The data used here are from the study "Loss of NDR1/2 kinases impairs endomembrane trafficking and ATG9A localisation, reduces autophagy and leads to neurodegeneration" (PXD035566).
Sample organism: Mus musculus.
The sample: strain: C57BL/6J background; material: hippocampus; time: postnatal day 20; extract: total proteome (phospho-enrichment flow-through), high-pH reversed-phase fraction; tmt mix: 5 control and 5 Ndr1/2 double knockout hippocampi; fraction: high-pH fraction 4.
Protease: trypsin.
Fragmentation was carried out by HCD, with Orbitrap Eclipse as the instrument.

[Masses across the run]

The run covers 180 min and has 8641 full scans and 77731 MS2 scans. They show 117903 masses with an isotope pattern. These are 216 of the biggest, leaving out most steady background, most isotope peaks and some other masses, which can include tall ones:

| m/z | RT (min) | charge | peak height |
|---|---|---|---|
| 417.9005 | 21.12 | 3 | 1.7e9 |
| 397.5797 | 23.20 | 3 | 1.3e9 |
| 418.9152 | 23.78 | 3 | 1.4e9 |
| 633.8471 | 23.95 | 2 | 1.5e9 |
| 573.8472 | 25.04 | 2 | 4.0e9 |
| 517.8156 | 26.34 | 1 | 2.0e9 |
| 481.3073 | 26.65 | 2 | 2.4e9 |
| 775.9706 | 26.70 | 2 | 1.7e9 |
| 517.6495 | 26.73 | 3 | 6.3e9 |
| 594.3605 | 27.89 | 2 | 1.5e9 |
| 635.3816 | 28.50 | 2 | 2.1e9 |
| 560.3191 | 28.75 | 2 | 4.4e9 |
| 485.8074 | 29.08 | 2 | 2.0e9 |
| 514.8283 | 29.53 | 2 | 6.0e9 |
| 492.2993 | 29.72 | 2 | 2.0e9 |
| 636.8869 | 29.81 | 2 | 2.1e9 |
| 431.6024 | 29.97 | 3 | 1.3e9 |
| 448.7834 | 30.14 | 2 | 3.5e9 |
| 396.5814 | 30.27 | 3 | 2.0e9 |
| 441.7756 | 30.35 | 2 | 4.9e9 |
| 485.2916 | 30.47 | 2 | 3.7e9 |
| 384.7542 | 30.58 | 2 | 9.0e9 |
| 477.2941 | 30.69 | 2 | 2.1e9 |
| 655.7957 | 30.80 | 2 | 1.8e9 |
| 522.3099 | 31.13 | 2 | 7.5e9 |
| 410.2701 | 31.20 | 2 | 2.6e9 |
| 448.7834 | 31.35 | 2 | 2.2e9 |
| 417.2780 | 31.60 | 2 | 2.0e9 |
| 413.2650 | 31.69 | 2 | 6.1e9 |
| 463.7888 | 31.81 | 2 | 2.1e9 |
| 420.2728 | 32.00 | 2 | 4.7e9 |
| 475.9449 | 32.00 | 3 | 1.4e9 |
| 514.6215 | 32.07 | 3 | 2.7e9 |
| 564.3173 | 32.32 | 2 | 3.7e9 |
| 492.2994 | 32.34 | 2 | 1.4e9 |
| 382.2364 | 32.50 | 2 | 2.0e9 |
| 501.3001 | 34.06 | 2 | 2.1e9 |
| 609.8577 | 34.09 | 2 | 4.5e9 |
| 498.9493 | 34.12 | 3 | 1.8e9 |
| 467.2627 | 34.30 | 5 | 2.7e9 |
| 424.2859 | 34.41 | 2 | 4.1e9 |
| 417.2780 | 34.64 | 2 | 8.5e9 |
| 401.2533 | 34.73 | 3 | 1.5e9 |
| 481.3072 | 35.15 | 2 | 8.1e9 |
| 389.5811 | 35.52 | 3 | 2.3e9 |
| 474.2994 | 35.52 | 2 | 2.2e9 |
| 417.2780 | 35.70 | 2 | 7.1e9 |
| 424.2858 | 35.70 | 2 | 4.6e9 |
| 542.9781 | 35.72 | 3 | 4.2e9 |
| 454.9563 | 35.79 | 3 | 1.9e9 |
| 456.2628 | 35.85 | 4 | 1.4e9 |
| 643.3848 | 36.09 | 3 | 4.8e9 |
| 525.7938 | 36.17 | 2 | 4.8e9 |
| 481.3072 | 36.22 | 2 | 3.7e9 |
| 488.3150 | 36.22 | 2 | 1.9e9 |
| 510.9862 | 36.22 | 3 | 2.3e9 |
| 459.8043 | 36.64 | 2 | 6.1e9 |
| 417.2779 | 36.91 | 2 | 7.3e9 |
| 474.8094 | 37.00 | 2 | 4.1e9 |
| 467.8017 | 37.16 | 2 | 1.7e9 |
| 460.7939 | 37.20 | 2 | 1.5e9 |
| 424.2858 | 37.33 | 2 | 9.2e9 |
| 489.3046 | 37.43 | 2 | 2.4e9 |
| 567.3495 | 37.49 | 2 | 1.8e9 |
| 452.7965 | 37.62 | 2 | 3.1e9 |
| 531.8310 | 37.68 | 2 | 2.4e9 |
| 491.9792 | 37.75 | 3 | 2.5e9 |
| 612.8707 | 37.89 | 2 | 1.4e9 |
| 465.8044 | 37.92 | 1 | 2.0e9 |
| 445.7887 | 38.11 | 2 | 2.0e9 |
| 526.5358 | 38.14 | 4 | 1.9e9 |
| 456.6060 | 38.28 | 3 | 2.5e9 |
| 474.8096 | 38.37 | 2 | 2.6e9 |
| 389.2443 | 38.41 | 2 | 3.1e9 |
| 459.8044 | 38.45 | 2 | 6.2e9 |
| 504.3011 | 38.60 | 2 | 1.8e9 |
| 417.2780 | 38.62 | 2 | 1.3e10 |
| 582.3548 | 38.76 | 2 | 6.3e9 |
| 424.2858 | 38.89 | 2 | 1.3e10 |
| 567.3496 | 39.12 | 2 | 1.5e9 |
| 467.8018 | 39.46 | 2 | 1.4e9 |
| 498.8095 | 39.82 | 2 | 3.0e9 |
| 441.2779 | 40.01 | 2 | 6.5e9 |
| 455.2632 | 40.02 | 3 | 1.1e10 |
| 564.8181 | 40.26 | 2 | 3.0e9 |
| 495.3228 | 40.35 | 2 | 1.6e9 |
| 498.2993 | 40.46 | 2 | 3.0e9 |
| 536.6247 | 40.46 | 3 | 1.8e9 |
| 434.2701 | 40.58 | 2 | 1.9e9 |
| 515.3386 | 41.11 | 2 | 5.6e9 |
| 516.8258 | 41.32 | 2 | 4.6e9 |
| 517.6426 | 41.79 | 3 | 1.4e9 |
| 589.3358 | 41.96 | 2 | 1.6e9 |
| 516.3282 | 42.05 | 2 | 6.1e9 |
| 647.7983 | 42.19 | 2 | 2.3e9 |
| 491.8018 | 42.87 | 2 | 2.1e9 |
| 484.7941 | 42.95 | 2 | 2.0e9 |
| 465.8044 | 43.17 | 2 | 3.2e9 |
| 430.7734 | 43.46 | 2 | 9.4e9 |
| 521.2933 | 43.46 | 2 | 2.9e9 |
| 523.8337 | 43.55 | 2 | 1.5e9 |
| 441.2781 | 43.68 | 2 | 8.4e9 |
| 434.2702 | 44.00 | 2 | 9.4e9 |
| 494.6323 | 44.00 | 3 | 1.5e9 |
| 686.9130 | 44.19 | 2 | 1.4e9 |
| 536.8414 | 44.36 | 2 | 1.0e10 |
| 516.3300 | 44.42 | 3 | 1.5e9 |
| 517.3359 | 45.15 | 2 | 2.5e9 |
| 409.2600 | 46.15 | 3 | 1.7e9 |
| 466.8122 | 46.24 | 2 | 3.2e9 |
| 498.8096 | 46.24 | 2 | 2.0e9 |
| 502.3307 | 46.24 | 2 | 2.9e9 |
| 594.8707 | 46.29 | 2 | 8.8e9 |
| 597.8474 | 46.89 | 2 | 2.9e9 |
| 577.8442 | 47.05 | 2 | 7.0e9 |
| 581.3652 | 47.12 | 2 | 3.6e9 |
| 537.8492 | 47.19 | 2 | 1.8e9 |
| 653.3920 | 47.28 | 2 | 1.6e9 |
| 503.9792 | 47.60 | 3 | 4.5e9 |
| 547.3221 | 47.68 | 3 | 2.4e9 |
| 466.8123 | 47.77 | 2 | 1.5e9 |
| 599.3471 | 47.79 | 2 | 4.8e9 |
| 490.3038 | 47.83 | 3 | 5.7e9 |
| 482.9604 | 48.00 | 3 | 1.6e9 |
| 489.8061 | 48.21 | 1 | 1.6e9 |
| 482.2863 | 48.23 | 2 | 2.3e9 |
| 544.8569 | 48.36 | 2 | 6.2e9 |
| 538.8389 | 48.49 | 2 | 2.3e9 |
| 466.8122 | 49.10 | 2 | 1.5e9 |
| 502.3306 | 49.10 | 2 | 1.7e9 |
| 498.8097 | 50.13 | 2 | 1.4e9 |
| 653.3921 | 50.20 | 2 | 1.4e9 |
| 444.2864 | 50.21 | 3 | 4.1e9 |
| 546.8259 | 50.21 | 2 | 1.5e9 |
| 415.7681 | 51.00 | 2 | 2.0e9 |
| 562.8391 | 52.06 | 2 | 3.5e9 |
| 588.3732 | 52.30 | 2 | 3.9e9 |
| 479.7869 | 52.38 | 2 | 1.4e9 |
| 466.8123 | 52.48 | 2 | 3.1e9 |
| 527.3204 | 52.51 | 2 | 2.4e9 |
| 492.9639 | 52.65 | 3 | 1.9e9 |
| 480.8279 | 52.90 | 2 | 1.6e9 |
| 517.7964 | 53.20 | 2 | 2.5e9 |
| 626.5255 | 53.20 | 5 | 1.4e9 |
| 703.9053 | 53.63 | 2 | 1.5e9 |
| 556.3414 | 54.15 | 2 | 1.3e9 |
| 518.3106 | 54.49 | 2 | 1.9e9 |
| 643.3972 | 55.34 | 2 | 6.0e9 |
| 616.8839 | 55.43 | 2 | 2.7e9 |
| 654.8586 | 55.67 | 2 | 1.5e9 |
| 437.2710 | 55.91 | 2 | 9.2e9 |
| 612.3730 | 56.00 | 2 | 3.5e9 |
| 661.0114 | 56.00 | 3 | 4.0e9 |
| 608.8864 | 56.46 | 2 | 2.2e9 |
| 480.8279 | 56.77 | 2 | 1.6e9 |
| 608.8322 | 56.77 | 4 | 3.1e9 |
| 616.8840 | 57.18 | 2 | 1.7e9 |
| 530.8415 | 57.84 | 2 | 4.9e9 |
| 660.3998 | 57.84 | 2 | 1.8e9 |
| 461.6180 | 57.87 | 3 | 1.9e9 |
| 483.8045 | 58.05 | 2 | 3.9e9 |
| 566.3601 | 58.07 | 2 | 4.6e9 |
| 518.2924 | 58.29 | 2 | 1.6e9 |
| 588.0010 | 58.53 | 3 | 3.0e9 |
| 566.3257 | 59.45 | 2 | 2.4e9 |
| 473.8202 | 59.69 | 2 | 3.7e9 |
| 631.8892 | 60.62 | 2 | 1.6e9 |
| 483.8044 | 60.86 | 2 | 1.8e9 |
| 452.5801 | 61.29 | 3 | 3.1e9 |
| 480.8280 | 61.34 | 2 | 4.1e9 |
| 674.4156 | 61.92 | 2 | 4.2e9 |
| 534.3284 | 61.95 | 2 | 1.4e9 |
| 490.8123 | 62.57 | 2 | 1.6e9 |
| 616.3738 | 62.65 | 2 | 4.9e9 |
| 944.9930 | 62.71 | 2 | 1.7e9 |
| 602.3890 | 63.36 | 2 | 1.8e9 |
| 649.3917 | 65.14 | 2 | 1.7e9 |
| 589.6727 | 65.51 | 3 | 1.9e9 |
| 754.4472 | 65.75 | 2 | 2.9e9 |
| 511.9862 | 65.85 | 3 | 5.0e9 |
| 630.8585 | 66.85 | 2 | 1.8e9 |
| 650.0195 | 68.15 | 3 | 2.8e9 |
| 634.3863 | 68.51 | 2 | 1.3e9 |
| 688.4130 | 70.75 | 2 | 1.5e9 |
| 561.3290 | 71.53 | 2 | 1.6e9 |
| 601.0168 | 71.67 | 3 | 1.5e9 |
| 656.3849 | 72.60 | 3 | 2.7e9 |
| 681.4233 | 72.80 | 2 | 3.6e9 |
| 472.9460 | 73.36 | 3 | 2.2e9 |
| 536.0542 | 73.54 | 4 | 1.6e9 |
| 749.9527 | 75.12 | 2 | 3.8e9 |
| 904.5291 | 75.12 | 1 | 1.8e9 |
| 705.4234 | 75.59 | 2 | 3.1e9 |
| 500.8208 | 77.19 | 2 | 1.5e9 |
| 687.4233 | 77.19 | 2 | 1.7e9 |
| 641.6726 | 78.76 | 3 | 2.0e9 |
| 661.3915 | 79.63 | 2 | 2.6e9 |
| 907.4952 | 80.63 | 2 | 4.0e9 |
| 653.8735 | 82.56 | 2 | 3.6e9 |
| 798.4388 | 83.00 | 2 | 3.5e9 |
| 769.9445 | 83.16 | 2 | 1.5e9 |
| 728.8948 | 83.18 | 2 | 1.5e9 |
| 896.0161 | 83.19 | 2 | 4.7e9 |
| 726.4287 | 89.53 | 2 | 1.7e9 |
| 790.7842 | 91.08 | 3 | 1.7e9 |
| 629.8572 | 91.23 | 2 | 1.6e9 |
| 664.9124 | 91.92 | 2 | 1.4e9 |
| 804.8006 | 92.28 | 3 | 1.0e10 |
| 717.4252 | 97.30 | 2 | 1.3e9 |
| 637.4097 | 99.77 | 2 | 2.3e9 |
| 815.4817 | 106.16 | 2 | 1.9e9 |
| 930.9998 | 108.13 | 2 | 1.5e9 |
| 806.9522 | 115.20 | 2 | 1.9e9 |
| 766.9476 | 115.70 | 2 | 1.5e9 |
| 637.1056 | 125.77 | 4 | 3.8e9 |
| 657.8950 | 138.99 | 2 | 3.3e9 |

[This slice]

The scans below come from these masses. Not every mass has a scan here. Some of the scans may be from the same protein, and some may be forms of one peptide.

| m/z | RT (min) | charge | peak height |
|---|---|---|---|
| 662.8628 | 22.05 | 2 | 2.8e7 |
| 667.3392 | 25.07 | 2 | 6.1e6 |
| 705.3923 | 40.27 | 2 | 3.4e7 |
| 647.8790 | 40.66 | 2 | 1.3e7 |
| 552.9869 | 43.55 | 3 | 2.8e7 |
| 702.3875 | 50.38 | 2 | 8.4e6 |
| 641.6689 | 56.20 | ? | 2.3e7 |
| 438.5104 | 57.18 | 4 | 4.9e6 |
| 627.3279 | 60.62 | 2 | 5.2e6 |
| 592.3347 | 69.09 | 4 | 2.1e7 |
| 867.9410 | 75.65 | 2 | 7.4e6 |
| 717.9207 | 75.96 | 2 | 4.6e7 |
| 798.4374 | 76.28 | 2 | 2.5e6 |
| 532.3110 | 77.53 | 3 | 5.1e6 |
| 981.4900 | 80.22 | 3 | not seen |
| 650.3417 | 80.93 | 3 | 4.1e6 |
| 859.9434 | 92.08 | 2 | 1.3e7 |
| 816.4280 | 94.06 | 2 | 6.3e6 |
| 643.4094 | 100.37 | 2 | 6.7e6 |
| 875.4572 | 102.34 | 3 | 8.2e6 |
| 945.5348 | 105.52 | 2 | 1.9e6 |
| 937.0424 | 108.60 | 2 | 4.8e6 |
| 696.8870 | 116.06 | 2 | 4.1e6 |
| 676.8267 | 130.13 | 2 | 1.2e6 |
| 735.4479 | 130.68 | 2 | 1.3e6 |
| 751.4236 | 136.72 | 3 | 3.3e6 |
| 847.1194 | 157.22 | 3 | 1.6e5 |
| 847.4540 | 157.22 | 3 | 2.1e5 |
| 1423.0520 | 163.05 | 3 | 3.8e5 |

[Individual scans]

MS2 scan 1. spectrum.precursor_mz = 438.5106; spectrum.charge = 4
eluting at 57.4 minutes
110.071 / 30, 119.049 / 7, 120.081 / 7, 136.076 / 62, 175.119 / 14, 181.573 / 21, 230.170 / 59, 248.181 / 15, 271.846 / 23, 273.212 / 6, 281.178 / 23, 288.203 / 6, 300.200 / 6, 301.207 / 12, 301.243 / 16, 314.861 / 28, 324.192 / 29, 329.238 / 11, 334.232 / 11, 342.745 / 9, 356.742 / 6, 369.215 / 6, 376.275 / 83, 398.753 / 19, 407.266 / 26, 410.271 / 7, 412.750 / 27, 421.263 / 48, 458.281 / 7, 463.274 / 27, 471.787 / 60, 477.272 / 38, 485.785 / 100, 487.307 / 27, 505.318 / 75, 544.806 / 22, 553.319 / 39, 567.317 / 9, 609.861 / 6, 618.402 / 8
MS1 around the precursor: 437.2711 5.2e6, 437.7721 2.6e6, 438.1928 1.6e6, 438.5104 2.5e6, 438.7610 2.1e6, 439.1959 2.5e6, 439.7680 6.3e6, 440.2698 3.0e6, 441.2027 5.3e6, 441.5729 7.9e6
What it could be:
1. (tmt)-RRGLEEYLEK(tmt) [very high]
Explained peaks:
- 136.08: Y immonium
- 230.17: intact tag
- 281.18: b5³⁺
- 300.20: b3²⁺
- 324.19: b6³⁺
- 356.74: b4²⁺
- 376.28: y1
- 412.75: b5-NH3²⁺
- 421.26: b5²⁺
- 477.27: b6-NH3²⁺
- 485.79: b6²⁺
- 487.31: y2-H2O
- 505.32: y2
- 567.32: b7²⁺
- 618.40: y3

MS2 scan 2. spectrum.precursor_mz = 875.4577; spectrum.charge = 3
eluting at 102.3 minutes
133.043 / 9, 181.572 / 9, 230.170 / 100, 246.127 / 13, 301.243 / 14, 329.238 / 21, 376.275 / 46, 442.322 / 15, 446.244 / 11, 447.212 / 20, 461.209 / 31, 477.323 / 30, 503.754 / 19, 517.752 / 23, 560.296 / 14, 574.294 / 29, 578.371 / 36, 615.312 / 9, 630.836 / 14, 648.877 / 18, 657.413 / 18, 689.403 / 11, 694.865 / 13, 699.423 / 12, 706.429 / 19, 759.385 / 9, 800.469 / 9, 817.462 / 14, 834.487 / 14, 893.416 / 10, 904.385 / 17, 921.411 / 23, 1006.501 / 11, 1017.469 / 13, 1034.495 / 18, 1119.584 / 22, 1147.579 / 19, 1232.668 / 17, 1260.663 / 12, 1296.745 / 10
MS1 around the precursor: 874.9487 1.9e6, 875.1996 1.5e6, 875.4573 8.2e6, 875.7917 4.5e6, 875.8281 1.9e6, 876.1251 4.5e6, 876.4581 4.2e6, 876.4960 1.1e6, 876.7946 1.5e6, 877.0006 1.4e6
What it could be:
1. (tmt)-MRDC(cam)ELLLQEC(cam)IQQTTK(tmt) [very high]
Explained peaks:
- 133.04: C(cam) immonium
- 230.17: intact tag
- 376.28: y1
- 461.21: b5²⁺
- 477.32: y2
- 517.75: b6²⁺
- 574.29: b7²⁺
- 578.37: y3
- 615.31: b3-NH3
- 630.84: b8²⁺
- 689.40: y4-NH3
- 694.87: b9²⁺
- 706.43: y4
- 759.39: b10²⁺
- 817.46: y5-NH3
- 834.49: y5
- 893.42: a5
- 904.39: b5-NH3
- 921.41: b5
- 1006.50: a6
- 1017.47: b6-NH3
- 1034.50: b6
- 1119.58: a7
- 1147.58: b7
- 1232.67: a8
- 1260.66: b8

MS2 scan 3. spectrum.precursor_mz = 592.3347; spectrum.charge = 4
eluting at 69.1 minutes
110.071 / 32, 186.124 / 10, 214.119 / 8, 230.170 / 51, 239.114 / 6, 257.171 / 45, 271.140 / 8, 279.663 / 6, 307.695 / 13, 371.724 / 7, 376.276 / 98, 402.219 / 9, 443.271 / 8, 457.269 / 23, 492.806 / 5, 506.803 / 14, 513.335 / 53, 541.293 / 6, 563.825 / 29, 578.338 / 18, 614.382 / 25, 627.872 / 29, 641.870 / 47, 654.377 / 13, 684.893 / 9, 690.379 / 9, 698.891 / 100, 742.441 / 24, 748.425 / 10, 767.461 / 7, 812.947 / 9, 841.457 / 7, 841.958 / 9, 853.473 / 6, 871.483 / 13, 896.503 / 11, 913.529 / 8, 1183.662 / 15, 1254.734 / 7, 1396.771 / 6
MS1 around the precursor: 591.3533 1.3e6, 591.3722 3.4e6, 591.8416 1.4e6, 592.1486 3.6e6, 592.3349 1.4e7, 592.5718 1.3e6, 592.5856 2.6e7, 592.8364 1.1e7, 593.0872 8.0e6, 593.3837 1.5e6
What it could be:
1. (tmt)-GDRILEVNGVNVEGATHK(tmt) [very high]
Explained peaks:
- 110.07: H immonium
- 186.12: internal VN-CO
- 214.12: internal VN
- 230.17: intact tag
- 239.11: internal TH
- 257.17: y2²⁺
- 271.14: internal VNG
- 279.66: b3²⁺
- 307.70: y3²⁺
- 371.72: y5²⁺
- 376.28: y1
- 402.22: b2
- 457.27: b6²⁺
- 506.80: b7²⁺
- 513.34: y2
- 541.29: b3-NH3
- 563.83: b8²⁺
- 614.38: y3
- 641.87: b10²⁺
- 654.38: b4-NH3
- 690.38: b11-NH3²⁺
- 698.89: b11²⁺
- 742.44: y5
- 748.43: b12²⁺
- 767.46: b5-NH3
- 812.95: b13²⁺
- 841.46: b14²⁺
- 841.96: b14²⁺ M+1
- 853.47: y6-H2O
- 871.48: y6
- 896.50: b6-NH3
- 913.53: b6
- 1183.66: b9
- 1396.77: b11

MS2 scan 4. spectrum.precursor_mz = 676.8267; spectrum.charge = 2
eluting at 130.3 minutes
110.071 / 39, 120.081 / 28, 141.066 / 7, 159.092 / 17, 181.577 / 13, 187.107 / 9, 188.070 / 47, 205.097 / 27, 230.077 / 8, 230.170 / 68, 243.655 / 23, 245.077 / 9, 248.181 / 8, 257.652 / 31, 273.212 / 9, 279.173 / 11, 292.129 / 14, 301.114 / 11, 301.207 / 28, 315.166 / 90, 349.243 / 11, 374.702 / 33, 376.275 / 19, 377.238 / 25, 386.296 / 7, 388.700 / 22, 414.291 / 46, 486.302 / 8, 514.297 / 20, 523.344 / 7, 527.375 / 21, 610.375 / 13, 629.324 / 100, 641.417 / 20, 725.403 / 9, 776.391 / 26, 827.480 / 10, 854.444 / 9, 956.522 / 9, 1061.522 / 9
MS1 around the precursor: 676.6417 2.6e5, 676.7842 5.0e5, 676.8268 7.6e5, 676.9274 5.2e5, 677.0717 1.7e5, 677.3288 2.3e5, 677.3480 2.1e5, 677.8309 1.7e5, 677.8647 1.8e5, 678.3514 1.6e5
What it could be:
1. (tmt)-FHDFLGDSW [very high]
Explained peaks:
- 110.07: H immonium
- 120.08: F immonium
- 159.09: W immonium
- 205.10: y1
- 230.17: intact tag
- 292.13: y2
- 349.24: a1
- 377.24: b1
- 388.70: b4²⁺
- 486.30: a2
- 514.30: b2
- 629.32: b3
- 776.39: b4
- 1061.52: b7

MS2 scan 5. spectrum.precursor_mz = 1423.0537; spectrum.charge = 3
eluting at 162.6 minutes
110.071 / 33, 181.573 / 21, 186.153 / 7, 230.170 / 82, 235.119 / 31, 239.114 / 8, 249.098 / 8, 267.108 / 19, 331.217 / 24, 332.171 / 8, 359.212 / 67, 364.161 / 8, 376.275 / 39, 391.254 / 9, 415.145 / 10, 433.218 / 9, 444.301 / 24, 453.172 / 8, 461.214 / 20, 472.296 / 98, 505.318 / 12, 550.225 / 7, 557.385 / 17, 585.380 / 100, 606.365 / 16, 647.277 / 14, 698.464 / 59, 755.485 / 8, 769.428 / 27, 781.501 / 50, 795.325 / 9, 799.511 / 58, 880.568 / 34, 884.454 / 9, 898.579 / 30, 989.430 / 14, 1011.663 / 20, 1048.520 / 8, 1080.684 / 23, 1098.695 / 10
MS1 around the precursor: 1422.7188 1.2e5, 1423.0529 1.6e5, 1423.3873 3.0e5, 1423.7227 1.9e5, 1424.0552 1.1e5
What it could be:
1. (tmt)-ELILTVLSVPPHEADNLDPSDDSLGQSFYDYTEK(tmt) isolated at M+1 [high]
Explained peaks:
- 110.07: H immonium
- 230.17: intact tag
- 235.12: internal PH
- 239.11: internal HE-CO
- 249.10: internal HE-H2O
- 267.11: internal HE
- 331.22: a1
- 332.17: internal PPH
- 359.21: b1
- 364.16: internal PHE
- 376.28: y1
- 415.15: internal DPSD
- 444.30: a2
- 453.17: internal HEAD
- 461.21: internal PPHE
- 472.30: b2
- 505.32: y2
- 550.23: internal PHEAD
- 557.39: a3
- 585.38: b3
- 606.37: y3
- 647.28: internal PPHEAD
- 698.46: b4
- 769.43: y4
- 781.50: b5-H2O
- 799.51: b5
- 880.57: b6-H2O
- 884.45: y5
- 898.58: b6
- 1011.66: b7
- 1080.68: b8-H2O
- 1098.70: b8

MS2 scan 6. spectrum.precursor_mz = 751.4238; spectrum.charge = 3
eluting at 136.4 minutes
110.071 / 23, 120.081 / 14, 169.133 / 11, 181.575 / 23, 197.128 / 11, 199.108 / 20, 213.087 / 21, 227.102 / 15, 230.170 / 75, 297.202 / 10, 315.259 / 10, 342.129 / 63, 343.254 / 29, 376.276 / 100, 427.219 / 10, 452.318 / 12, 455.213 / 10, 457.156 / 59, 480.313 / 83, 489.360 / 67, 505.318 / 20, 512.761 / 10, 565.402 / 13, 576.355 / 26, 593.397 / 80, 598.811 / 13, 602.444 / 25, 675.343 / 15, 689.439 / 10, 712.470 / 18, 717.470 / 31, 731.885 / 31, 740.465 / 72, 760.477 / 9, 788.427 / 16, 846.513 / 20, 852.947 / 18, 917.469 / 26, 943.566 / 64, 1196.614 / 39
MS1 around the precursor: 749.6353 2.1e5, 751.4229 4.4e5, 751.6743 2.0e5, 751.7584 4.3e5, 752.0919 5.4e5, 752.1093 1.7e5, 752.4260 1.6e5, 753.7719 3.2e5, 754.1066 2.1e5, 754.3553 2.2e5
What it could be:
1. (tmt)-LHLFPDEDIPEDILK(tmt) [very high]
Explained peaks:
- 110.07: H immonium
- 120.08: F immonium
- 199.11: internal PE-CO
- 213.09: internal PD
- 227.10: internal PE
- 230.17: intact tag
- 297.20: b3²⁺
- 315.26: a1
- 342.13: internal PDE
- 343.25: b1
- 376.28: y1
- 452.32: a2
- 455.21: internal EDIP
- 457.16: internal PDED
- 480.31: b2
- 489.36: y2
- 565.40: a3
- 593.40: b3
- 598.81: b8²⁺
- 602.44: y3
- 712.47: a4
- 717.47: y4
- 740.47: b4
- 846.51: y5
- 943.57: y6
- 1196.61: b8

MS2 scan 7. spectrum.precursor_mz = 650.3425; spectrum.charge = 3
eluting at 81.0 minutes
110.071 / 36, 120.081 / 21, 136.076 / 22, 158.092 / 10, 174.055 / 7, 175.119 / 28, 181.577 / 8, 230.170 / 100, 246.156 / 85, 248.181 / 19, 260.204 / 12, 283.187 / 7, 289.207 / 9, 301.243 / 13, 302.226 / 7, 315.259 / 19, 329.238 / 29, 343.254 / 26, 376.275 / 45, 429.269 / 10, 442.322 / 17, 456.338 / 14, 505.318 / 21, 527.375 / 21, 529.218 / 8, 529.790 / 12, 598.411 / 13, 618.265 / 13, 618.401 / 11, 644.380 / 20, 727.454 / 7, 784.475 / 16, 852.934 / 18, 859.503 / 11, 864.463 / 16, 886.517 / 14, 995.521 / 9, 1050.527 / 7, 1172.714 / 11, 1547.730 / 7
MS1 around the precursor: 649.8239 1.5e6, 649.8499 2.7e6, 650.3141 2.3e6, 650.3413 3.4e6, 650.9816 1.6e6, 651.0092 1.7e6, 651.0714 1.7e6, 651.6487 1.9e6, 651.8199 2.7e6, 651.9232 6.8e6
What it could be:
1. (tmt)-LLAAEGLYDRPC(cam)DAR [very high]
Explained peaks:
- 136.08: Y immonium
- 158.09: y1-NH3
- 175.12: y1
- 230.17: intact tag
- 246.16: y2
- 315.26: a1
- 343.25: b1
- 456.34: b2
- 527.38: b3
- 529.22: internal DRPC(cam)
- 598.41: b4
- 618.27: y5
- 727.45: b5
- 784.48: b6

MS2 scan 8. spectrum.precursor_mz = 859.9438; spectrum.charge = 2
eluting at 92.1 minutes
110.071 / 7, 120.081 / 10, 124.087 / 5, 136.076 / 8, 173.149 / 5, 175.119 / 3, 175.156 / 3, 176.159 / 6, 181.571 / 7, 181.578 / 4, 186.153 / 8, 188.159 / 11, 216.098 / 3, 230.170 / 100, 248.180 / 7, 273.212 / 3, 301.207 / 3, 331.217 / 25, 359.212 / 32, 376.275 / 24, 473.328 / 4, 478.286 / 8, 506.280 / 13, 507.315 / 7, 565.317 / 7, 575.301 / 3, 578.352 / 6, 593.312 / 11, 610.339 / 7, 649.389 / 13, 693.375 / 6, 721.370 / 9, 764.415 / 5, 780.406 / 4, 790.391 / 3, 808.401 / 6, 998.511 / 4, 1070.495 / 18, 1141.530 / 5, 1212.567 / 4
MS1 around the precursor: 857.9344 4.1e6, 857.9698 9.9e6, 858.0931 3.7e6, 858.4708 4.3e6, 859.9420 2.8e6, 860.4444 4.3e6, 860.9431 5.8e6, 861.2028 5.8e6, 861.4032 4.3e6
What it could be:
1. (tmt)-EFSQSFDAAMK(tmt) [very high]
Explained peaks:
- 120.08: F immonium
- 216.10: internal SQ
- 230.17: intact tag
- 331.22: a1
- 359.21: b1
- 376.28: y1
- 478.29: a2
- 506.28: b2
- 507.32: y2
- 565.32: a3
- 575.30: b3-H2O
- 578.35: y3
- 593.31: b3
- 649.39: y4
- 693.38: a4
- 721.37: b4
- 764.42: y5
- 780.41: a5
- 790.39: b5-H2O
- 808.40: b5
- 998.51: y7
- 1070.50: b7
- 1141.53: b8
- 1212.57: b9

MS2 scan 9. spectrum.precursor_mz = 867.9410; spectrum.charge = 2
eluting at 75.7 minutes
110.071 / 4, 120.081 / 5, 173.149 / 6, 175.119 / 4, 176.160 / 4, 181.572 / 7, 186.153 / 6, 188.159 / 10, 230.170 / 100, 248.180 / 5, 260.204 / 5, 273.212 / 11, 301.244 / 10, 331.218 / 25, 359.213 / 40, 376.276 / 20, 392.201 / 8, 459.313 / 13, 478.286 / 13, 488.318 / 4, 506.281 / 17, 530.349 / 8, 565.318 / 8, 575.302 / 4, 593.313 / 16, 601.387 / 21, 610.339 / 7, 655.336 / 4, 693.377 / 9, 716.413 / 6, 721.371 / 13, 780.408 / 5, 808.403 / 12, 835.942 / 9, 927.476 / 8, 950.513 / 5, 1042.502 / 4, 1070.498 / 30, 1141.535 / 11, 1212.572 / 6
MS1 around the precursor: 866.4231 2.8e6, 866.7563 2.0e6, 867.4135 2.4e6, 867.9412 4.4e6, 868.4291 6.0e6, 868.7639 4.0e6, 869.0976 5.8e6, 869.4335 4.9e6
Compared with scan 8, the neutral mass is about 15.99 Da heavier. Recurring here: that scan's b2, b3, b4, b5, b7, b8, b9 and y1. Moved by the same mass: that scan's y5 to 780.41.
What it could be:
1. (tmt)-EFSQSFDAAM(ox)K(tmt) [very high]
Explained peaks:
- 120.08: F immonium
- 230.17: intact tag
- 331.22: a1
- 359.21: b1
- 376.28: y1
- 459.31: y2-CH4SO
- 478.29: a2
- 506.28: b2
- 530.35: y3-CH4SO
- 565.32: a3
- 575.30: b3-H2O
- 593.31: b3
- 601.39: y4-CH4SO
- 693.38: a4
- 716.41: y5-CH4SO
- 721.37: b4
- 780.41: y5
- 808.40: b5
- 835.94: prec-CH4SO²⁺
- 927.48: y6
- 950.51: y7-CH4SO
- 1042.50: a7
- 1070.50: b7
- 1141.54: b8
- 1212.57: b9

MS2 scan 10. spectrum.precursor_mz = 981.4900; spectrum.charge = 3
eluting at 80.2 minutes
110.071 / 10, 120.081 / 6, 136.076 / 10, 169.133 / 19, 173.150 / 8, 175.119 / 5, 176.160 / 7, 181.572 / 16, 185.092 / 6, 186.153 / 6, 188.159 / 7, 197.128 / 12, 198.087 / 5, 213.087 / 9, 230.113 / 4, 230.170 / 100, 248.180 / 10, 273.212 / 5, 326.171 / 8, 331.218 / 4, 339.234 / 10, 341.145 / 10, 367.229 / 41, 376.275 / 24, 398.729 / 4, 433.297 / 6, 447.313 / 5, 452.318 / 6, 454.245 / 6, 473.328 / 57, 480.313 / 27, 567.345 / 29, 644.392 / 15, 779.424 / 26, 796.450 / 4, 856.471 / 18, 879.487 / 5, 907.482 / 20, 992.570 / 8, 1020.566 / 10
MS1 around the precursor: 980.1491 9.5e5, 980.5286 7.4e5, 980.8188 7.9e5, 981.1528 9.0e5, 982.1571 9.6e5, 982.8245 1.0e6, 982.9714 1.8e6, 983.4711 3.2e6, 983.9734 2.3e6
What it could be:
1. (tmt)-HISPDQLPVEYGGTM(ox)TDPDGNPK(tmt) [high]
Explained peaks:
- 110.07: H immonium
- 136.08: Y immonium
- 169.13: internal PV-CO
- 185.09: internal SP
- 197.13: internal PV
- 213.09: internal PD
- 230.17: intact tag
- 326.17: internal PVE
- 339.23: a1
- 341.15: internal PDQ
- 367.23: b1
- 376.28: y1
- 452.32: a2
- 454.25: b6²⁺
- 473.33: y2
- 480.31: b2
- 567.35: b3
- 644.39: y4
- 779.42: b5
- 856.47: y6
- 879.49: a6
- 907.48: b6
- 992.57: a7
- 1020.57: b7

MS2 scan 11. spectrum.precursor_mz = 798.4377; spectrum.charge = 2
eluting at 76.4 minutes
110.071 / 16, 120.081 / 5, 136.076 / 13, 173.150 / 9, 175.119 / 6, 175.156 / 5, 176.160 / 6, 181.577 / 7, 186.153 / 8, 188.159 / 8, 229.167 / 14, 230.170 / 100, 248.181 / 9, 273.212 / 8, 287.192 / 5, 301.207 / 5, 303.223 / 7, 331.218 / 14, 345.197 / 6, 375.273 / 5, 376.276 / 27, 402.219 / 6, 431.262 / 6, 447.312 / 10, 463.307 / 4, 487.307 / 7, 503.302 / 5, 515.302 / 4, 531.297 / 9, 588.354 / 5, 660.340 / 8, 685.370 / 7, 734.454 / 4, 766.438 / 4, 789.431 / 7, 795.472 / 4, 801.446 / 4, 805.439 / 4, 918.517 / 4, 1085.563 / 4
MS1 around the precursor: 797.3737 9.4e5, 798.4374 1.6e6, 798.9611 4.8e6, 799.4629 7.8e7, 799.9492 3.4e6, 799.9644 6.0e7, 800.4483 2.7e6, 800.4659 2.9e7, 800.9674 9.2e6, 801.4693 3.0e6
What it could be:
1. (tmt)-DGISM(ox)LTADAK(tmt) [very high]
Explained peaks:
- 230.17: intact tag
- 345.20: b1
- 376.28: y1
- 402.22: b2
- 447.31: y2
- 487.31: a3
- 515.30: b3
- 685.37: b5-CH4SO
- 766.44: prec-CH4SO²⁺
- 789.43: prec-H2O²⁺
- 1085.56: b9-CH4SO

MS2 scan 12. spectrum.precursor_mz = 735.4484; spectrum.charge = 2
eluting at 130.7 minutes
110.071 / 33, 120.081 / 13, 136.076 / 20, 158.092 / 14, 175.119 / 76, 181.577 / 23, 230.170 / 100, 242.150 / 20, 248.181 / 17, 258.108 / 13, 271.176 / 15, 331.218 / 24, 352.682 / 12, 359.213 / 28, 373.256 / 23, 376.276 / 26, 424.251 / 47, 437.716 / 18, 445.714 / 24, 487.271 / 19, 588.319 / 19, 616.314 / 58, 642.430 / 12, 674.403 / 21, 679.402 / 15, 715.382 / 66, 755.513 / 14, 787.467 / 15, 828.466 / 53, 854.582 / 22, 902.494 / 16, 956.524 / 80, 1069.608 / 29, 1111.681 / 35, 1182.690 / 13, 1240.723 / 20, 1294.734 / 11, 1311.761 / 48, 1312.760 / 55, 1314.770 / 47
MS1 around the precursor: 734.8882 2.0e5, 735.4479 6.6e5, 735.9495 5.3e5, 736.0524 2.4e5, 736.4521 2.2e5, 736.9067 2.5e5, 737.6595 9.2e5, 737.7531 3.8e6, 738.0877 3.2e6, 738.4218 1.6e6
What it could be:
1. (tmt)-EQEVLQLLIR [very high]
Explained peaks:
- 158.09: y1-NH3
- 175.12: y1
- 230.17: intact tag
- 242.15: internal LQ
- 258.11: internal QE
- 271.18: y2-NH3
- 331.22: a1
- 359.21: b1
- 487.27: b2
- 588.32: a3
- 616.31: b3
- 642.43: y5
- 715.38: b4
- 755.51: y6
- 828.47: b5
- 854.58: y7
- 956.52: b6
- 1069.61: b7
- 1111.68: y9
- 1182.69: b8

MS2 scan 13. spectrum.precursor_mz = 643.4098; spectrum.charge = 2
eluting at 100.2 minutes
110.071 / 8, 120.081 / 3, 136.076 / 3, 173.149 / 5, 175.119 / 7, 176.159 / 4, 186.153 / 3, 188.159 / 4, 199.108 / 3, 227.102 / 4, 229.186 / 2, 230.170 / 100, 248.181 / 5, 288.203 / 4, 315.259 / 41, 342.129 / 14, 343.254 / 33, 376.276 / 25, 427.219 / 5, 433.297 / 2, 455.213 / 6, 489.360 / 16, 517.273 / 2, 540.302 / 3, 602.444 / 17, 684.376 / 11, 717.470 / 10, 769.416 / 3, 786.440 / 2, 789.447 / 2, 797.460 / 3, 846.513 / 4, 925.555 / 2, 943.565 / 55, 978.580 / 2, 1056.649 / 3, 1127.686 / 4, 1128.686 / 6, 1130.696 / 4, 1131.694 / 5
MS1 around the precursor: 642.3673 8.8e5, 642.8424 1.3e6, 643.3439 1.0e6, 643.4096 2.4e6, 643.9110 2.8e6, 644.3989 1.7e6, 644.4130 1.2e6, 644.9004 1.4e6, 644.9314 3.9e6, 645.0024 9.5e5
Against scan 6, this peptide measures about 966.44 Da lighter. Shared peaks include scan 6's b1, y1, y2, y3, y4, y5 and y6.
What it could be:
1. (tmt)-IPEDILK(tmt) [very high]
Explained peaks:
- 199.11: internal PE-CO
- 227.10: internal PE
- 230.17: intact tag
- 315.26: a1
- 342.13: internal PED
- 343.25: b1
- 376.28: y1
- 455.21: internal PEDI
- 489.36: y2
- 602.44: y3
- 684.38: b4
- 717.47: y4
- 797.46: b5
- 846.51: y5
- 925.56: y6-H2O
- 943.57: y6

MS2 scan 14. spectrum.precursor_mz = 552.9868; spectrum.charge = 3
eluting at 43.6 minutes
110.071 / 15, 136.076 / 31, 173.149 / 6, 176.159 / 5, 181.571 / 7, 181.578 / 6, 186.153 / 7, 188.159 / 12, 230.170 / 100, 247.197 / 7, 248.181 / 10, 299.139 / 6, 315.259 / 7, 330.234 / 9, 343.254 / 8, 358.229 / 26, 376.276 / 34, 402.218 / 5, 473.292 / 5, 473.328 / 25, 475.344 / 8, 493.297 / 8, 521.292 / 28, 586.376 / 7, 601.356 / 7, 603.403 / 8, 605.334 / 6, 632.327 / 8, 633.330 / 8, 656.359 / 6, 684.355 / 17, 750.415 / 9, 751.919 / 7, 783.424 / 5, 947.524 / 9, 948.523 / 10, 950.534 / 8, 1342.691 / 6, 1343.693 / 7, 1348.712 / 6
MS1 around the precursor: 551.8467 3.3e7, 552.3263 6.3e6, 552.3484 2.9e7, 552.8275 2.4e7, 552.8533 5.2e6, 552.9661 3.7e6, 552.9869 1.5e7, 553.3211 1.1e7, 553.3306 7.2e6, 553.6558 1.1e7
What it could be:
1. (tmt)-QYYVRDQVK(tmt) [very high]
Explained peaks:
- 136.08: Y immonium
- 230.17: intact tag
- 330.23: a1
- 358.23: b1
- 376.28: y1
- 475.34: y2
- 493.30: a2
- 521.29: b2
- 586.38: y3-NH3
- 603.40: y3
- 656.36: a3
- 684.36: b3
- 783.42: b4

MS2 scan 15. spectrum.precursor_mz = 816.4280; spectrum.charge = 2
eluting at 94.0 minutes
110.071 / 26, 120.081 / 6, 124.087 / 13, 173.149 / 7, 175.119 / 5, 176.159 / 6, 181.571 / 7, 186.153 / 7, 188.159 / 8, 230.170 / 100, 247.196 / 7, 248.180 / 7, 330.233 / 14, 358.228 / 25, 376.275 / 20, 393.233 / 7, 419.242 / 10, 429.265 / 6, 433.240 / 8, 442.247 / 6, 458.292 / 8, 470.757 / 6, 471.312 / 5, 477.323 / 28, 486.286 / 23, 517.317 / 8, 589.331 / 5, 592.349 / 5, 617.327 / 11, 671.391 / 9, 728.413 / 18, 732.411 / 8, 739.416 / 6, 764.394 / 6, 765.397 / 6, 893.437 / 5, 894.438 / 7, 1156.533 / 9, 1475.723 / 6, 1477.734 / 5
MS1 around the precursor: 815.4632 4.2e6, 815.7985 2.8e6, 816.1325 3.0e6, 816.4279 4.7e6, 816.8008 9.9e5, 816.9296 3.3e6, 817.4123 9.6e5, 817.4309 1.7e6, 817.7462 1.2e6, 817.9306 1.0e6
What it could be:
1. (tmt)-QQMFEFDTK(tmt) [very high]
Explained peaks:
- 120.08: F immonium
- 230.17: intact tag
- 330.23: a1
- 358.23: b1
- 376.28: y1
- 458.29: a2
- 477.32: y2
- 486.29: b2
- 589.33: a3
- 592.35: y3
- 617.33: b3
- 739.42: y4
- 764.39: b4
- 893.44: b5

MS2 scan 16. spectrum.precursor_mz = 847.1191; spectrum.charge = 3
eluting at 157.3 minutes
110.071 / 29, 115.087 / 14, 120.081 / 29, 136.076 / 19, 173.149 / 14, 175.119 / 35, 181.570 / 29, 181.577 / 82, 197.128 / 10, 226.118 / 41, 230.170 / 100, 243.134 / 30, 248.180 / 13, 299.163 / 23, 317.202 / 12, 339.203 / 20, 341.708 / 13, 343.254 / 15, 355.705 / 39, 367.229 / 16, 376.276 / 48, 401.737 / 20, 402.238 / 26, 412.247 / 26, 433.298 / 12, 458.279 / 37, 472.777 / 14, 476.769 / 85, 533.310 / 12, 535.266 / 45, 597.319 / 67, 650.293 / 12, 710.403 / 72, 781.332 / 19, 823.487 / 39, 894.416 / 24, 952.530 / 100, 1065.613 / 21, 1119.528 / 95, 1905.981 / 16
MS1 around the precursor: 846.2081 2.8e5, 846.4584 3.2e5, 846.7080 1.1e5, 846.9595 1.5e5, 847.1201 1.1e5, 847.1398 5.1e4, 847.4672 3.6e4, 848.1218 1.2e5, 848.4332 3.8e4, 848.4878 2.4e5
What it could be:
1. (tmt)-HTEILEILEIPQLMDTC(cam)VR [very high]
Explained peaks:
- 110.07: H immonium
- 175.12: y1
- 226.12: internal PQ
- 230.17: intact tag
- 243.13: internal EI
- 299.16: b3²⁺
- 339.20: internal IPQ
- 355.71: b4²⁺
- 367.23: b1
- 412.25: b5²⁺
- 476.77: b6²⁺
- 533.31: b7²⁺
- 535.27: y4
- 597.32: b3
- 650.29: y5
- 710.40: b4
- 781.33: y6
- 823.49: b5
- 894.42: y7
- 952.53: b6
- 1065.61: b7
- 1119.53: y9

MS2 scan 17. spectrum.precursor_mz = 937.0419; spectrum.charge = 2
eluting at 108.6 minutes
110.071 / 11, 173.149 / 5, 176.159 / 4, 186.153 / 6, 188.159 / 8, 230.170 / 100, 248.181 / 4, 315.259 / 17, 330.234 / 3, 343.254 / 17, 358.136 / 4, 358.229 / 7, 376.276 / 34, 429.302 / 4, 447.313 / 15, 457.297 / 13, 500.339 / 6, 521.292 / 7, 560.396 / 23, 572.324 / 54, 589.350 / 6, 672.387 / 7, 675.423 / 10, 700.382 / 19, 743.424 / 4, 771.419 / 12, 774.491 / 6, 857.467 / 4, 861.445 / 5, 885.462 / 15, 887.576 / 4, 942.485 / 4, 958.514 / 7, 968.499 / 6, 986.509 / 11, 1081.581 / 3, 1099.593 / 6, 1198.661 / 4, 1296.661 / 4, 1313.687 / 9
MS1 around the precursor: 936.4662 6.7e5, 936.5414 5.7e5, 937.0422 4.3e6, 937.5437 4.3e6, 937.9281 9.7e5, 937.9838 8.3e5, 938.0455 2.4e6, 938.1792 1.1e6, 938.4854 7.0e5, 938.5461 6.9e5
What it could be:
1. (tmt)-LNDQANTLVDLAK(tmt) [very high]
Explained peaks:
- 230.17: intact tag
- 315.26: a1
- 343.25: b1
- 358.14: internal NDQ
- 376.28: y1
- 429.30: a2
- 447.31: y2
- 457.30: b2
- 560.40: y3
- 572.32: b3
- 672.39: a4
- 675.42: y4
- 700.38: b4
- 743.42: a5
- 771.42: b5
- 774.49: y5
- 857.47: a6
- 885.46: b6
- 887.58: y6
- 958.51: a7
- 968.50: b7-H2O
- 986.51: b7
- 1081.58: b8-H2O
- 1099.59: b8
- 1198.66: b9
- 1296.66: b10-NH3
- 1313.69: b10

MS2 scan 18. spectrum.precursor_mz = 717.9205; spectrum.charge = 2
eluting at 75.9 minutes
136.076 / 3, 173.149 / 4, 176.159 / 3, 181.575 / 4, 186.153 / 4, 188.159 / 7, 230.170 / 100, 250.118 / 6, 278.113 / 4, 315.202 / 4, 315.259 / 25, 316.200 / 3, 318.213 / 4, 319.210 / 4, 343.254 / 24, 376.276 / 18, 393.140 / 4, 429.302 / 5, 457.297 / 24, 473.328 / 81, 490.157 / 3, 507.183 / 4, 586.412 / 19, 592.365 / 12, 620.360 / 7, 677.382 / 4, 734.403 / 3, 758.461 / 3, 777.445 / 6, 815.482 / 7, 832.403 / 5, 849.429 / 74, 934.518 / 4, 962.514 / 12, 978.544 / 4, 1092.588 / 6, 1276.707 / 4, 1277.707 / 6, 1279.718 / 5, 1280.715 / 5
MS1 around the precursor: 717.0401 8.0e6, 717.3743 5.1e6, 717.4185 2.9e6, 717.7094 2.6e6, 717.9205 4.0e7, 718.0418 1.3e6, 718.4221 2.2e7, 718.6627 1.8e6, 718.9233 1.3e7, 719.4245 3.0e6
What it could be:
1. (tmt)-INYGGDIPK(tmt) [very high]
Explained peaks:
- 136.08: Y immonium
- 230.17: intact tag
- 250.12: internal NY-CO
- 278.11: internal NY
- 315.26: a1
- 343.25: b1
- 376.28: y1
- 393.14: internal YGGD
- 429.30: a2
- 457.30: b2
- 473.33: y2
- 586.41: y3
- 592.37: a3
- 620.36: b3
- 677.38: b4
- 734.40: b5
- 758.46: y5
- 815.48: y6
- 832.40: b6-NH3
- 849.43: b6
- 934.52: a7
- 962.51: b7
- 978.54: y7
- 1092.59: y8

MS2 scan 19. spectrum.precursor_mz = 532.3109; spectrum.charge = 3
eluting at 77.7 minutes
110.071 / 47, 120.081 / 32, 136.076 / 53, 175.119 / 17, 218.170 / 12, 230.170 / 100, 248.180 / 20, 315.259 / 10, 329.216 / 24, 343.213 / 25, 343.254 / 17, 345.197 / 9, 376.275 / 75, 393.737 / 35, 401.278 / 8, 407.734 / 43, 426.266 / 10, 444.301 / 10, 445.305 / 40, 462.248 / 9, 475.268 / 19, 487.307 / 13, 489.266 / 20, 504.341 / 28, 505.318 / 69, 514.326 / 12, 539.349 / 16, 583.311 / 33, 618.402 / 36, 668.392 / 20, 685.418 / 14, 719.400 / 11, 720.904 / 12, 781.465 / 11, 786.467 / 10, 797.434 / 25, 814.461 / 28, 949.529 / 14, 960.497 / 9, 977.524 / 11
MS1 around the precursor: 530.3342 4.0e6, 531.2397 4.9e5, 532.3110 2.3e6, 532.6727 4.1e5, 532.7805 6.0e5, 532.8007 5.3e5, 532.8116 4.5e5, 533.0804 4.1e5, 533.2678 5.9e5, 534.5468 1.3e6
Against scan 1, this peptide measures about 156.10 Da lighter. Recurring here: scan 1's y1, y2 and y3. Moved by the same mass, divided by the ion's charge: scan 1's b5²⁺ to 343.21 (b4²⁺ here), b6²⁺ to 407.73 (b5²⁺ here), b7²⁺ to 489.27 (b6²⁺ here).
What it could be:
1. (tmt)-RGLEEYLEK(tmt) [very high]
Explained peaks:
- 136.08: Y immonium
- 230.17: intact tag
- 343.21: b4²⁺
- 376.28: y1
- 407.73: b5²⁺
- 426.27: b2-NH3
- 487.31: y2-H2O
- 489.27: b6²⁺
- 505.32: y2
- 539.35: b3-NH3
- 618.40: y3
- 668.39: b4-NH3
- 685.42: b4
- 781.47: y4
- 786.47: a5
- 797.43: b5-NH3
- 814.46: b5
- 949.53: a6
- 960.50: b6-NH3
- 977.52: b6

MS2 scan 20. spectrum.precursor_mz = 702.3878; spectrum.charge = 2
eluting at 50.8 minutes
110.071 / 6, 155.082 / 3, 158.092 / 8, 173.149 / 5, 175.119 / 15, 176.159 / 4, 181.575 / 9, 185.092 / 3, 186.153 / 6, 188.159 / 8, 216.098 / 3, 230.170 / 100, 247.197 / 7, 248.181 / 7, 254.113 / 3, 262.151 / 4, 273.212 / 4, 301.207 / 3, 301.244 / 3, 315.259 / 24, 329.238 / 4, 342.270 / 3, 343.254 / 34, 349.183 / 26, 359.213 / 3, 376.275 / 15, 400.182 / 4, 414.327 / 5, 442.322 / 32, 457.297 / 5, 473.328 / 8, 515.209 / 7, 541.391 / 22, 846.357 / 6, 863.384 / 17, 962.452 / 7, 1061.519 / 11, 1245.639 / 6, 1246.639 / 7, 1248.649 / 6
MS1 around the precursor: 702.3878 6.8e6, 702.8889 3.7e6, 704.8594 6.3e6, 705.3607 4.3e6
What it could be:
1. (tmt)-IVVPSSQDSSR [very high]
Explained peaks:
- 158.09: y1-NH3
- 175.12: y1
- 185.09: internal PS
- 216.10: internal SQ
- 230.17: intact tag
- 262.15: y2
- 315.26: a1
- 343.25: b1
- 349.18: y3
- 400.18: internal PSSQ
- 414.33: a2
- 442.32: b2
- 515.21: internal PSSQD
- 541.39: b3
- 846.36: y8-NH3
- 863.38: y8
- 962.45: y9
- 1061.52: y10

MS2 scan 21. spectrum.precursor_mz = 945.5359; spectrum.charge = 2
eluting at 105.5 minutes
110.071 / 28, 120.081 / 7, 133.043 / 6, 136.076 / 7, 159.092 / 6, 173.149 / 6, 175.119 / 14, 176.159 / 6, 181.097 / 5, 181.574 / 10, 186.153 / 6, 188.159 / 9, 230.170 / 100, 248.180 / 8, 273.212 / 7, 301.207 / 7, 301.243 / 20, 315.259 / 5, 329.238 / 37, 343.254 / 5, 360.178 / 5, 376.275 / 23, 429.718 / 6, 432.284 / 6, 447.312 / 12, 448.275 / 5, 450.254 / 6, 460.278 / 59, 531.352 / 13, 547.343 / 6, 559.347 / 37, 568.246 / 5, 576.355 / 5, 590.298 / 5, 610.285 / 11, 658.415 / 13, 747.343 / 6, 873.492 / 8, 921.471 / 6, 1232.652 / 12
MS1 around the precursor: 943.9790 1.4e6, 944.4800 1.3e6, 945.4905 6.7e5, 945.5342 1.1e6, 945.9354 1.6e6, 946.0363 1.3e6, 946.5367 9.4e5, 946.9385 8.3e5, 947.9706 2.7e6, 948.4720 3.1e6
What it could be:
1. (tmt)-VMVVPTLSEEEAK(tmt) [very high]
Explained peaks:
- 230.17: intact tag
- 301.24: a1
- 329.24: b1
- 376.28: y1
- 432.28: a2
- 447.31: y2
- 460.28: b2
- 531.35: a3
- 559.35: b3
- 576.36: y3
- 658.42: b4
- 921.47: y6
- 1232.65: y9

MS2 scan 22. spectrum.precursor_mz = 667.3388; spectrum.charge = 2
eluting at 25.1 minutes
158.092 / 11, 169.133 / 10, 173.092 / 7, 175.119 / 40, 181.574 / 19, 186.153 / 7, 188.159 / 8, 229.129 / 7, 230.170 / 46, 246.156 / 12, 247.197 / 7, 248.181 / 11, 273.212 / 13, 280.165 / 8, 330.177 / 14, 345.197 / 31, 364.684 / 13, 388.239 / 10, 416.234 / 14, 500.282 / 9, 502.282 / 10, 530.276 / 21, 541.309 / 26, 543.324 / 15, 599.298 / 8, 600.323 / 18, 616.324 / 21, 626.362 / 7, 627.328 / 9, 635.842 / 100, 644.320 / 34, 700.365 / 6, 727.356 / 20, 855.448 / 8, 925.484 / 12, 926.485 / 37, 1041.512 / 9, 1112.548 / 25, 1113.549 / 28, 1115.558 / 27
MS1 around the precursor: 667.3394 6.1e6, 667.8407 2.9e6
What it could be:
1. (tmt)-DANNM(ox)PVTAR [very high]
Explained peaks:
- 158.09: y1-NH3
- 175.12: y1
- 229.13: y2-NH3
- 230.17: intact tag
- 246.16: y2
- 330.18: y3-NH3
- 345.20: b1
- 388.24: a2
- 416.23: b2
- 502.28: a3
- 530.28: b3
- 543.32: y5
- 616.32: a4
- 626.36: y6-CH4SO
- 644.32: b4
- 727.36: b5-CH4SO
- 925.48: y9-CH4SO

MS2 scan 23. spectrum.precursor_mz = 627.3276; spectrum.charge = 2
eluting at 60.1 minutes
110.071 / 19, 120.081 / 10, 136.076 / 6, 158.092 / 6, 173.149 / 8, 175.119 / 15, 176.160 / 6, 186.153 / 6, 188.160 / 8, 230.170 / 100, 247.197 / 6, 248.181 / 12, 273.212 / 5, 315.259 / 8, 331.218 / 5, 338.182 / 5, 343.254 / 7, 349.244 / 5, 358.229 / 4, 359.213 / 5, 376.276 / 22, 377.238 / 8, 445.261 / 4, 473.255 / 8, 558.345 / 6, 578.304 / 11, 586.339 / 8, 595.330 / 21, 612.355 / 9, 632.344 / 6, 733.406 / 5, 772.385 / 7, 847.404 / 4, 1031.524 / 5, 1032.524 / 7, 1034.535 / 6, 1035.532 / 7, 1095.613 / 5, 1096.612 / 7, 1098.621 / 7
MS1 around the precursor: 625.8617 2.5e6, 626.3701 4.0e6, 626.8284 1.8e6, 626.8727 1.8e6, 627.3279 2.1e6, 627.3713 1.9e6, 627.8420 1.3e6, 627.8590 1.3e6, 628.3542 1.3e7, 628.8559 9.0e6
What it could be:
1. (tmt)-ENIFQM(ox)AR [moderate]
Explained peaks:
- 120.08: F immonium
- 158.09: y1-NH3
- 175.12: y1
- 230.17: intact tag
- 331.22: a1
- 359.21: b1
- 445.26: a2
- 473.26: b2
- 558.35: a3
- 586.34: b3
- 595.33: prec-CH4SO²⁺
- 733.41: b4

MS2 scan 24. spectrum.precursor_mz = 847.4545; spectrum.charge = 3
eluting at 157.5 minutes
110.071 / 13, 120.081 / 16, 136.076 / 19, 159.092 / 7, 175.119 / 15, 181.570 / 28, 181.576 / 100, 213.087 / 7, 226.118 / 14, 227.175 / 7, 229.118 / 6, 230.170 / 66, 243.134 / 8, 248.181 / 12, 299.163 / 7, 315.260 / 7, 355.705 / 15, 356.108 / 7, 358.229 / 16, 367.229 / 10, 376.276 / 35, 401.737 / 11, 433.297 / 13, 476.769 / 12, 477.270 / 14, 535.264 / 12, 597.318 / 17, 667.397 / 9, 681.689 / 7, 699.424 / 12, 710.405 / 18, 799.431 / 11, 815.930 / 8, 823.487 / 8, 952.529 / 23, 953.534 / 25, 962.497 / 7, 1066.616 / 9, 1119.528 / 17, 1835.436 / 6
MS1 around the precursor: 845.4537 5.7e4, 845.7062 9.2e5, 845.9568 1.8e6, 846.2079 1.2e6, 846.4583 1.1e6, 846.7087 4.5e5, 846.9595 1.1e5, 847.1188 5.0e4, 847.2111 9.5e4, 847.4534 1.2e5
What it could be:
1. (tmt)-HTEILEILEIPQLMDTC(cam)VR isolated at M+1 [high]
Explained peaks:
- 110.07: H immonium
- 175.12: y1
- 230.17: intact tag
- 299.16: b3²⁺
- 355.71: b4²⁺
- 367.23: b1
- 476.77: b6²⁺
- 477.27: b6²⁺ M+1
- 535.26: y4
- 597.32: b3
- 710.41: b4
- 823.49: b5
- 952.53: b6
- 953.53: b6 M+1
- 1119.53: y9

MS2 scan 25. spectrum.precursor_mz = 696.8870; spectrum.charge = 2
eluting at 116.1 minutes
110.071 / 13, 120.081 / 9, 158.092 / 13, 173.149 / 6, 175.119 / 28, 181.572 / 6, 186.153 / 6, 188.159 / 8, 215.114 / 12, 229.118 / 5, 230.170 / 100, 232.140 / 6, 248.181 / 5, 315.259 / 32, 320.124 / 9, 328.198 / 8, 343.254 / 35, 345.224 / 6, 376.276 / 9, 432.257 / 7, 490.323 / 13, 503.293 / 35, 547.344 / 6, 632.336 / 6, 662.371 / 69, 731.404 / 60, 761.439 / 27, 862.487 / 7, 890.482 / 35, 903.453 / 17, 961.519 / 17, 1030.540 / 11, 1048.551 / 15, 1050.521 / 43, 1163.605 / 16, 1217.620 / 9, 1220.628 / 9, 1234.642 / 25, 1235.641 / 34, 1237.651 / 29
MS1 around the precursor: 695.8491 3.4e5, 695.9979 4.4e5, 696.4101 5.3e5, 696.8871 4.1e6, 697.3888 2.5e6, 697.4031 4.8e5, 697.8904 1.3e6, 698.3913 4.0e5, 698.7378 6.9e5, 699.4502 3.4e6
What it could be:
1. (tmt)-LFGDVEASLGR [very high]
Explained peaks:
- 120.08: F immonium
- 158.09: y1-NH3
- 175.12: y1
- 215.11: y2-NH3
- 229.12: internal VE
- 230.17: intact tag
- 232.14: y2
- 315.26: a1
- 320.12: internal FGD
- 328.20: y3-NH3
- 343.25: b1
- 345.22: y3
- 432.26: y4
- 490.32: b2
- 503.29: y5
- 547.34: b3
- 632.34: y6
- 662.37: b4
- 731.40: y7
- 761.44: b5
- 862.49: a6
- 890.48: b6
- 903.45: y9
- 961.52: b7
- 1030.54: b8-H2O
- 1048.55: b8
- 1050.52: y10

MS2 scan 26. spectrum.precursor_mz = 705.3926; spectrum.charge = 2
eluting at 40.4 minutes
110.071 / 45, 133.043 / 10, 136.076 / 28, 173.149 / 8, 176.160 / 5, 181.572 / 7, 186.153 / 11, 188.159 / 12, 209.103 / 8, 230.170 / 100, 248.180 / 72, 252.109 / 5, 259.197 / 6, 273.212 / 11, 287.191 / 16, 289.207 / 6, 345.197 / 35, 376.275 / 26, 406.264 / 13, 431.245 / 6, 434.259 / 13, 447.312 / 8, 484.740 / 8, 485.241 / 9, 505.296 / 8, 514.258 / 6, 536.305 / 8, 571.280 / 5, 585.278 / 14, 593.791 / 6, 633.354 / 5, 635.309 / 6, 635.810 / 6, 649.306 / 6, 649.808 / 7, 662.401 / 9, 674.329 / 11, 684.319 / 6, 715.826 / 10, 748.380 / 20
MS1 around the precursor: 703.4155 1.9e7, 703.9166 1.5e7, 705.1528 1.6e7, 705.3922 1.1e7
What it could be:
1. (tmt)-GFAQDSQAK(tmt) [very high]
Explained peaks:
- 230.17: intact tag
- 259.20: a1
- 287.19: b1
- 376.28: y1
- 406.26: a2
- 434.26: b2
- 447.31: y2
- 505.30: b3
- 633.35: b4
- 662.40: y4
- 748.38: b5

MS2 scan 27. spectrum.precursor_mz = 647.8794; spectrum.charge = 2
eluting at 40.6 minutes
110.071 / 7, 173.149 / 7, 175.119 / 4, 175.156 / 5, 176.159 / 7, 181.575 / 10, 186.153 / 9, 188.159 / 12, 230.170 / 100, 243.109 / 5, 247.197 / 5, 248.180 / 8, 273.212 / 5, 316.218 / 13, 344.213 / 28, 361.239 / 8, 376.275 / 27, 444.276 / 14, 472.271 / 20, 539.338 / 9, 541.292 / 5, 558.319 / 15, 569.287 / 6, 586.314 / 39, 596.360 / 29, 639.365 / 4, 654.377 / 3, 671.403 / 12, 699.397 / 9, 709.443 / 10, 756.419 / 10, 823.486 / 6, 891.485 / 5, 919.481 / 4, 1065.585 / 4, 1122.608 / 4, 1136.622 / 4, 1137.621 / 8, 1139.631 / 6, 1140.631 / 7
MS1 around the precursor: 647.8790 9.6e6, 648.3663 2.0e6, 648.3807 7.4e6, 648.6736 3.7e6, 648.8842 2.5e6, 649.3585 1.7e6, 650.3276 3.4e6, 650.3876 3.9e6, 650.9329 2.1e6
What it could be:
1. (tmt)-NQNIGYK(tmt) [very high]
Explained peaks:
- 230.17: intact tag
- 243.11: internal QN
- 316.22: a1
- 344.21: b1
- 376.28: y1
- 444.28: a2
- 472.27: b2
- 539.34: y2
- 558.32: a3
- 569.29: b3-NH3
- 586.31: b3
- 596.36: y3
- 639.37: prec-NH3²⁺
- 671.40: a4
- 699.40: b4
- 709.44: y4
- 756.42: b5
- 823.49: y5
- 891.49: a6
- 919.48: b6

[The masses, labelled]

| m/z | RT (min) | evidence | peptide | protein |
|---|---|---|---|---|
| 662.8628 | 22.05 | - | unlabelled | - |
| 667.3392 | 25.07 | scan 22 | (tmt)-DANNM(ox)PVTAR | a variant or close relative of Prdx6 |
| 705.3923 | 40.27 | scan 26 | (tmt)-GFAQDSQAK(tmt) | C2cd4c |
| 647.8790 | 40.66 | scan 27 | (tmt)-NQNIGYK(tmt) | Kcnn2 (or a close relative) |
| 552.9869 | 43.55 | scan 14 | (tmt)-QYYVRDQVK(tmt) | Sec14l2 |
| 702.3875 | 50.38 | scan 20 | (tmt)-IVVPSSQDSSR | Ankrd50 |
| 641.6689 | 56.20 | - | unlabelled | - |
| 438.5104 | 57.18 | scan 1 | (tmt)-RRGLEEYLEK(tmt) | Snx27 |
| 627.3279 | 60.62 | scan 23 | (tmt)-ENIFQM(ox)AR (uncertain) | Snx27, if the peptide is right |
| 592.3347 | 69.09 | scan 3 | (tmt)-GDRILEVNGVNVEGATHK(tmt) | Snx27 |
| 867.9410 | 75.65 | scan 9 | (tmt)-EFSQSFDAAM(ox)K(tmt) | Uchl5 |
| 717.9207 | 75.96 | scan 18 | (tmt)-INYGGDIPK(tmt) | Sec14l2 |
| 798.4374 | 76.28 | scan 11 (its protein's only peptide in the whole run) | (tmt)-DGISM(ox)LTADAK(tmt) | F11r (rests on one peptide) |
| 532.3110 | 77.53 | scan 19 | (tmt)-RGLEEYLEK(tmt) | Snx27 |
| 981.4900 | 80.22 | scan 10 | (tmt)-HISPDQLPVEYGGTM(ox)TDPDGNPK(tmt) | Sec14l2 |
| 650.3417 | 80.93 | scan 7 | (tmt)-LLAAEGLYDRPC(cam)DAR | C2cd4c |
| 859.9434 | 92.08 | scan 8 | (tmt)-EFSQSFDAAMK(tmt) | Uchl5 |
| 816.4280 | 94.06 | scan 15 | (tmt)-QQMFEFDTK(tmt) | Uchl5 |
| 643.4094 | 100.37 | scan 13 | (tmt)-IPEDILK(tmt) | Mrpl13 (or a close relative) |
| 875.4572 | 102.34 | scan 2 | (tmt)-MRDC(cam)ELLLQEC(cam)IQQTTK(tmt) | Sec14l2 |
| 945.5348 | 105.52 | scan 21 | (tmt)-VMVVPTLSEEEAK(tmt) | Prdx6 |
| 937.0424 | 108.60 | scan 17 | (tmt)-LNDQANTLVDLAK(tmt) | Kcnn2 |
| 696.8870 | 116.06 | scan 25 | (tmt)-LFGDVEASLGR | Cog8 |
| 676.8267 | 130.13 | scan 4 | (tmt)-FHDFLGDSW | Prdx6 |
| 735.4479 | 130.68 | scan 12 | (tmt)-EQEVLQLLIR | Ankrd50 |
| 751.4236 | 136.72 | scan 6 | (tmt)-LHLFPDEDIPEDILK(tmt) | Mrpl13 |
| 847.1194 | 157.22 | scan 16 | (tmt)-HTEILEILEIPQLMDTC(cam)VR | Cog8 |
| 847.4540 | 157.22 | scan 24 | (tmt)-HTEILEILEIPQLMDTC(cam)VR isolated at M+1 | Cog8 |
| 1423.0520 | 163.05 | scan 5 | (tmt)-ELILTVLSVPPHEADNLDPSDDSLGQSFYDYTEK(tmt) isolated at M+1 | Snx27 |

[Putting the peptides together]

- Scans 1, 3, 5 and 19: 4 peptides of Sorting nexin-27 (Snx27, Q3UHD6). These scans cover residues 96-113, 125-158 and 234-243 of its 539 residues. Scan 23 may belong here too.
- Scans 2, 10, 14 and 18: 4 peptides of SEC14-like protein 2 (Sec14l2, Q99J08). These scans cover residues 125-141, 231-253 and 258-275 of its 403 residues.
- Scans 4, 21 and 22: 3 peptides of Peroxiredoxin-6 (Prdx6, O08709) or of its close relatives.
- Scans 6 and 13: 2 peptides of Large ribosomal subunit protein uL13m (Mrpl13, Q9D1P0). These scans cover residues 125-139 of its 178 residues. 1 of the peptides could also come from a close relative.
- Scans 7 and 26: 2 peptides of C2 calcium-dependent domain-containing protein 4C (C2cd4c, Q5HZI2). These scans cover residues 238-246 and 324-338 of its 419 residues.
- Scans 8, 9 and 15: 2 peptides of Ubiquitin carboxyl-terminal hydrolase isozyme L5 (Uchl5, Q9WUP7). These scans cover residues 116-126 and 146-154 of its 329 residues.
- Scans 12 and 20: 2 peptides of Ankyrin repeat domain 50 (Ankrd50, F7BE84). These scans cover residues 456-465 and 1292-1302 of its 1390 residues.
- Scans 16, 24 and 25: 2 peptides of Conserved oligomeric Golgi complex subunit 8 (Cog8, Q9JJA2). These scans cover residues 109-119 and 155-173 of its 640 residues.
- Scans 17 and 27: 2 peptides of Small conductance calcium-activated potassium channel protein 2 (Kcnn2, P58390). These scans cover residues 374-380 and 732-744 of its 839 residues. 1 of the peptides could also come from a close relative.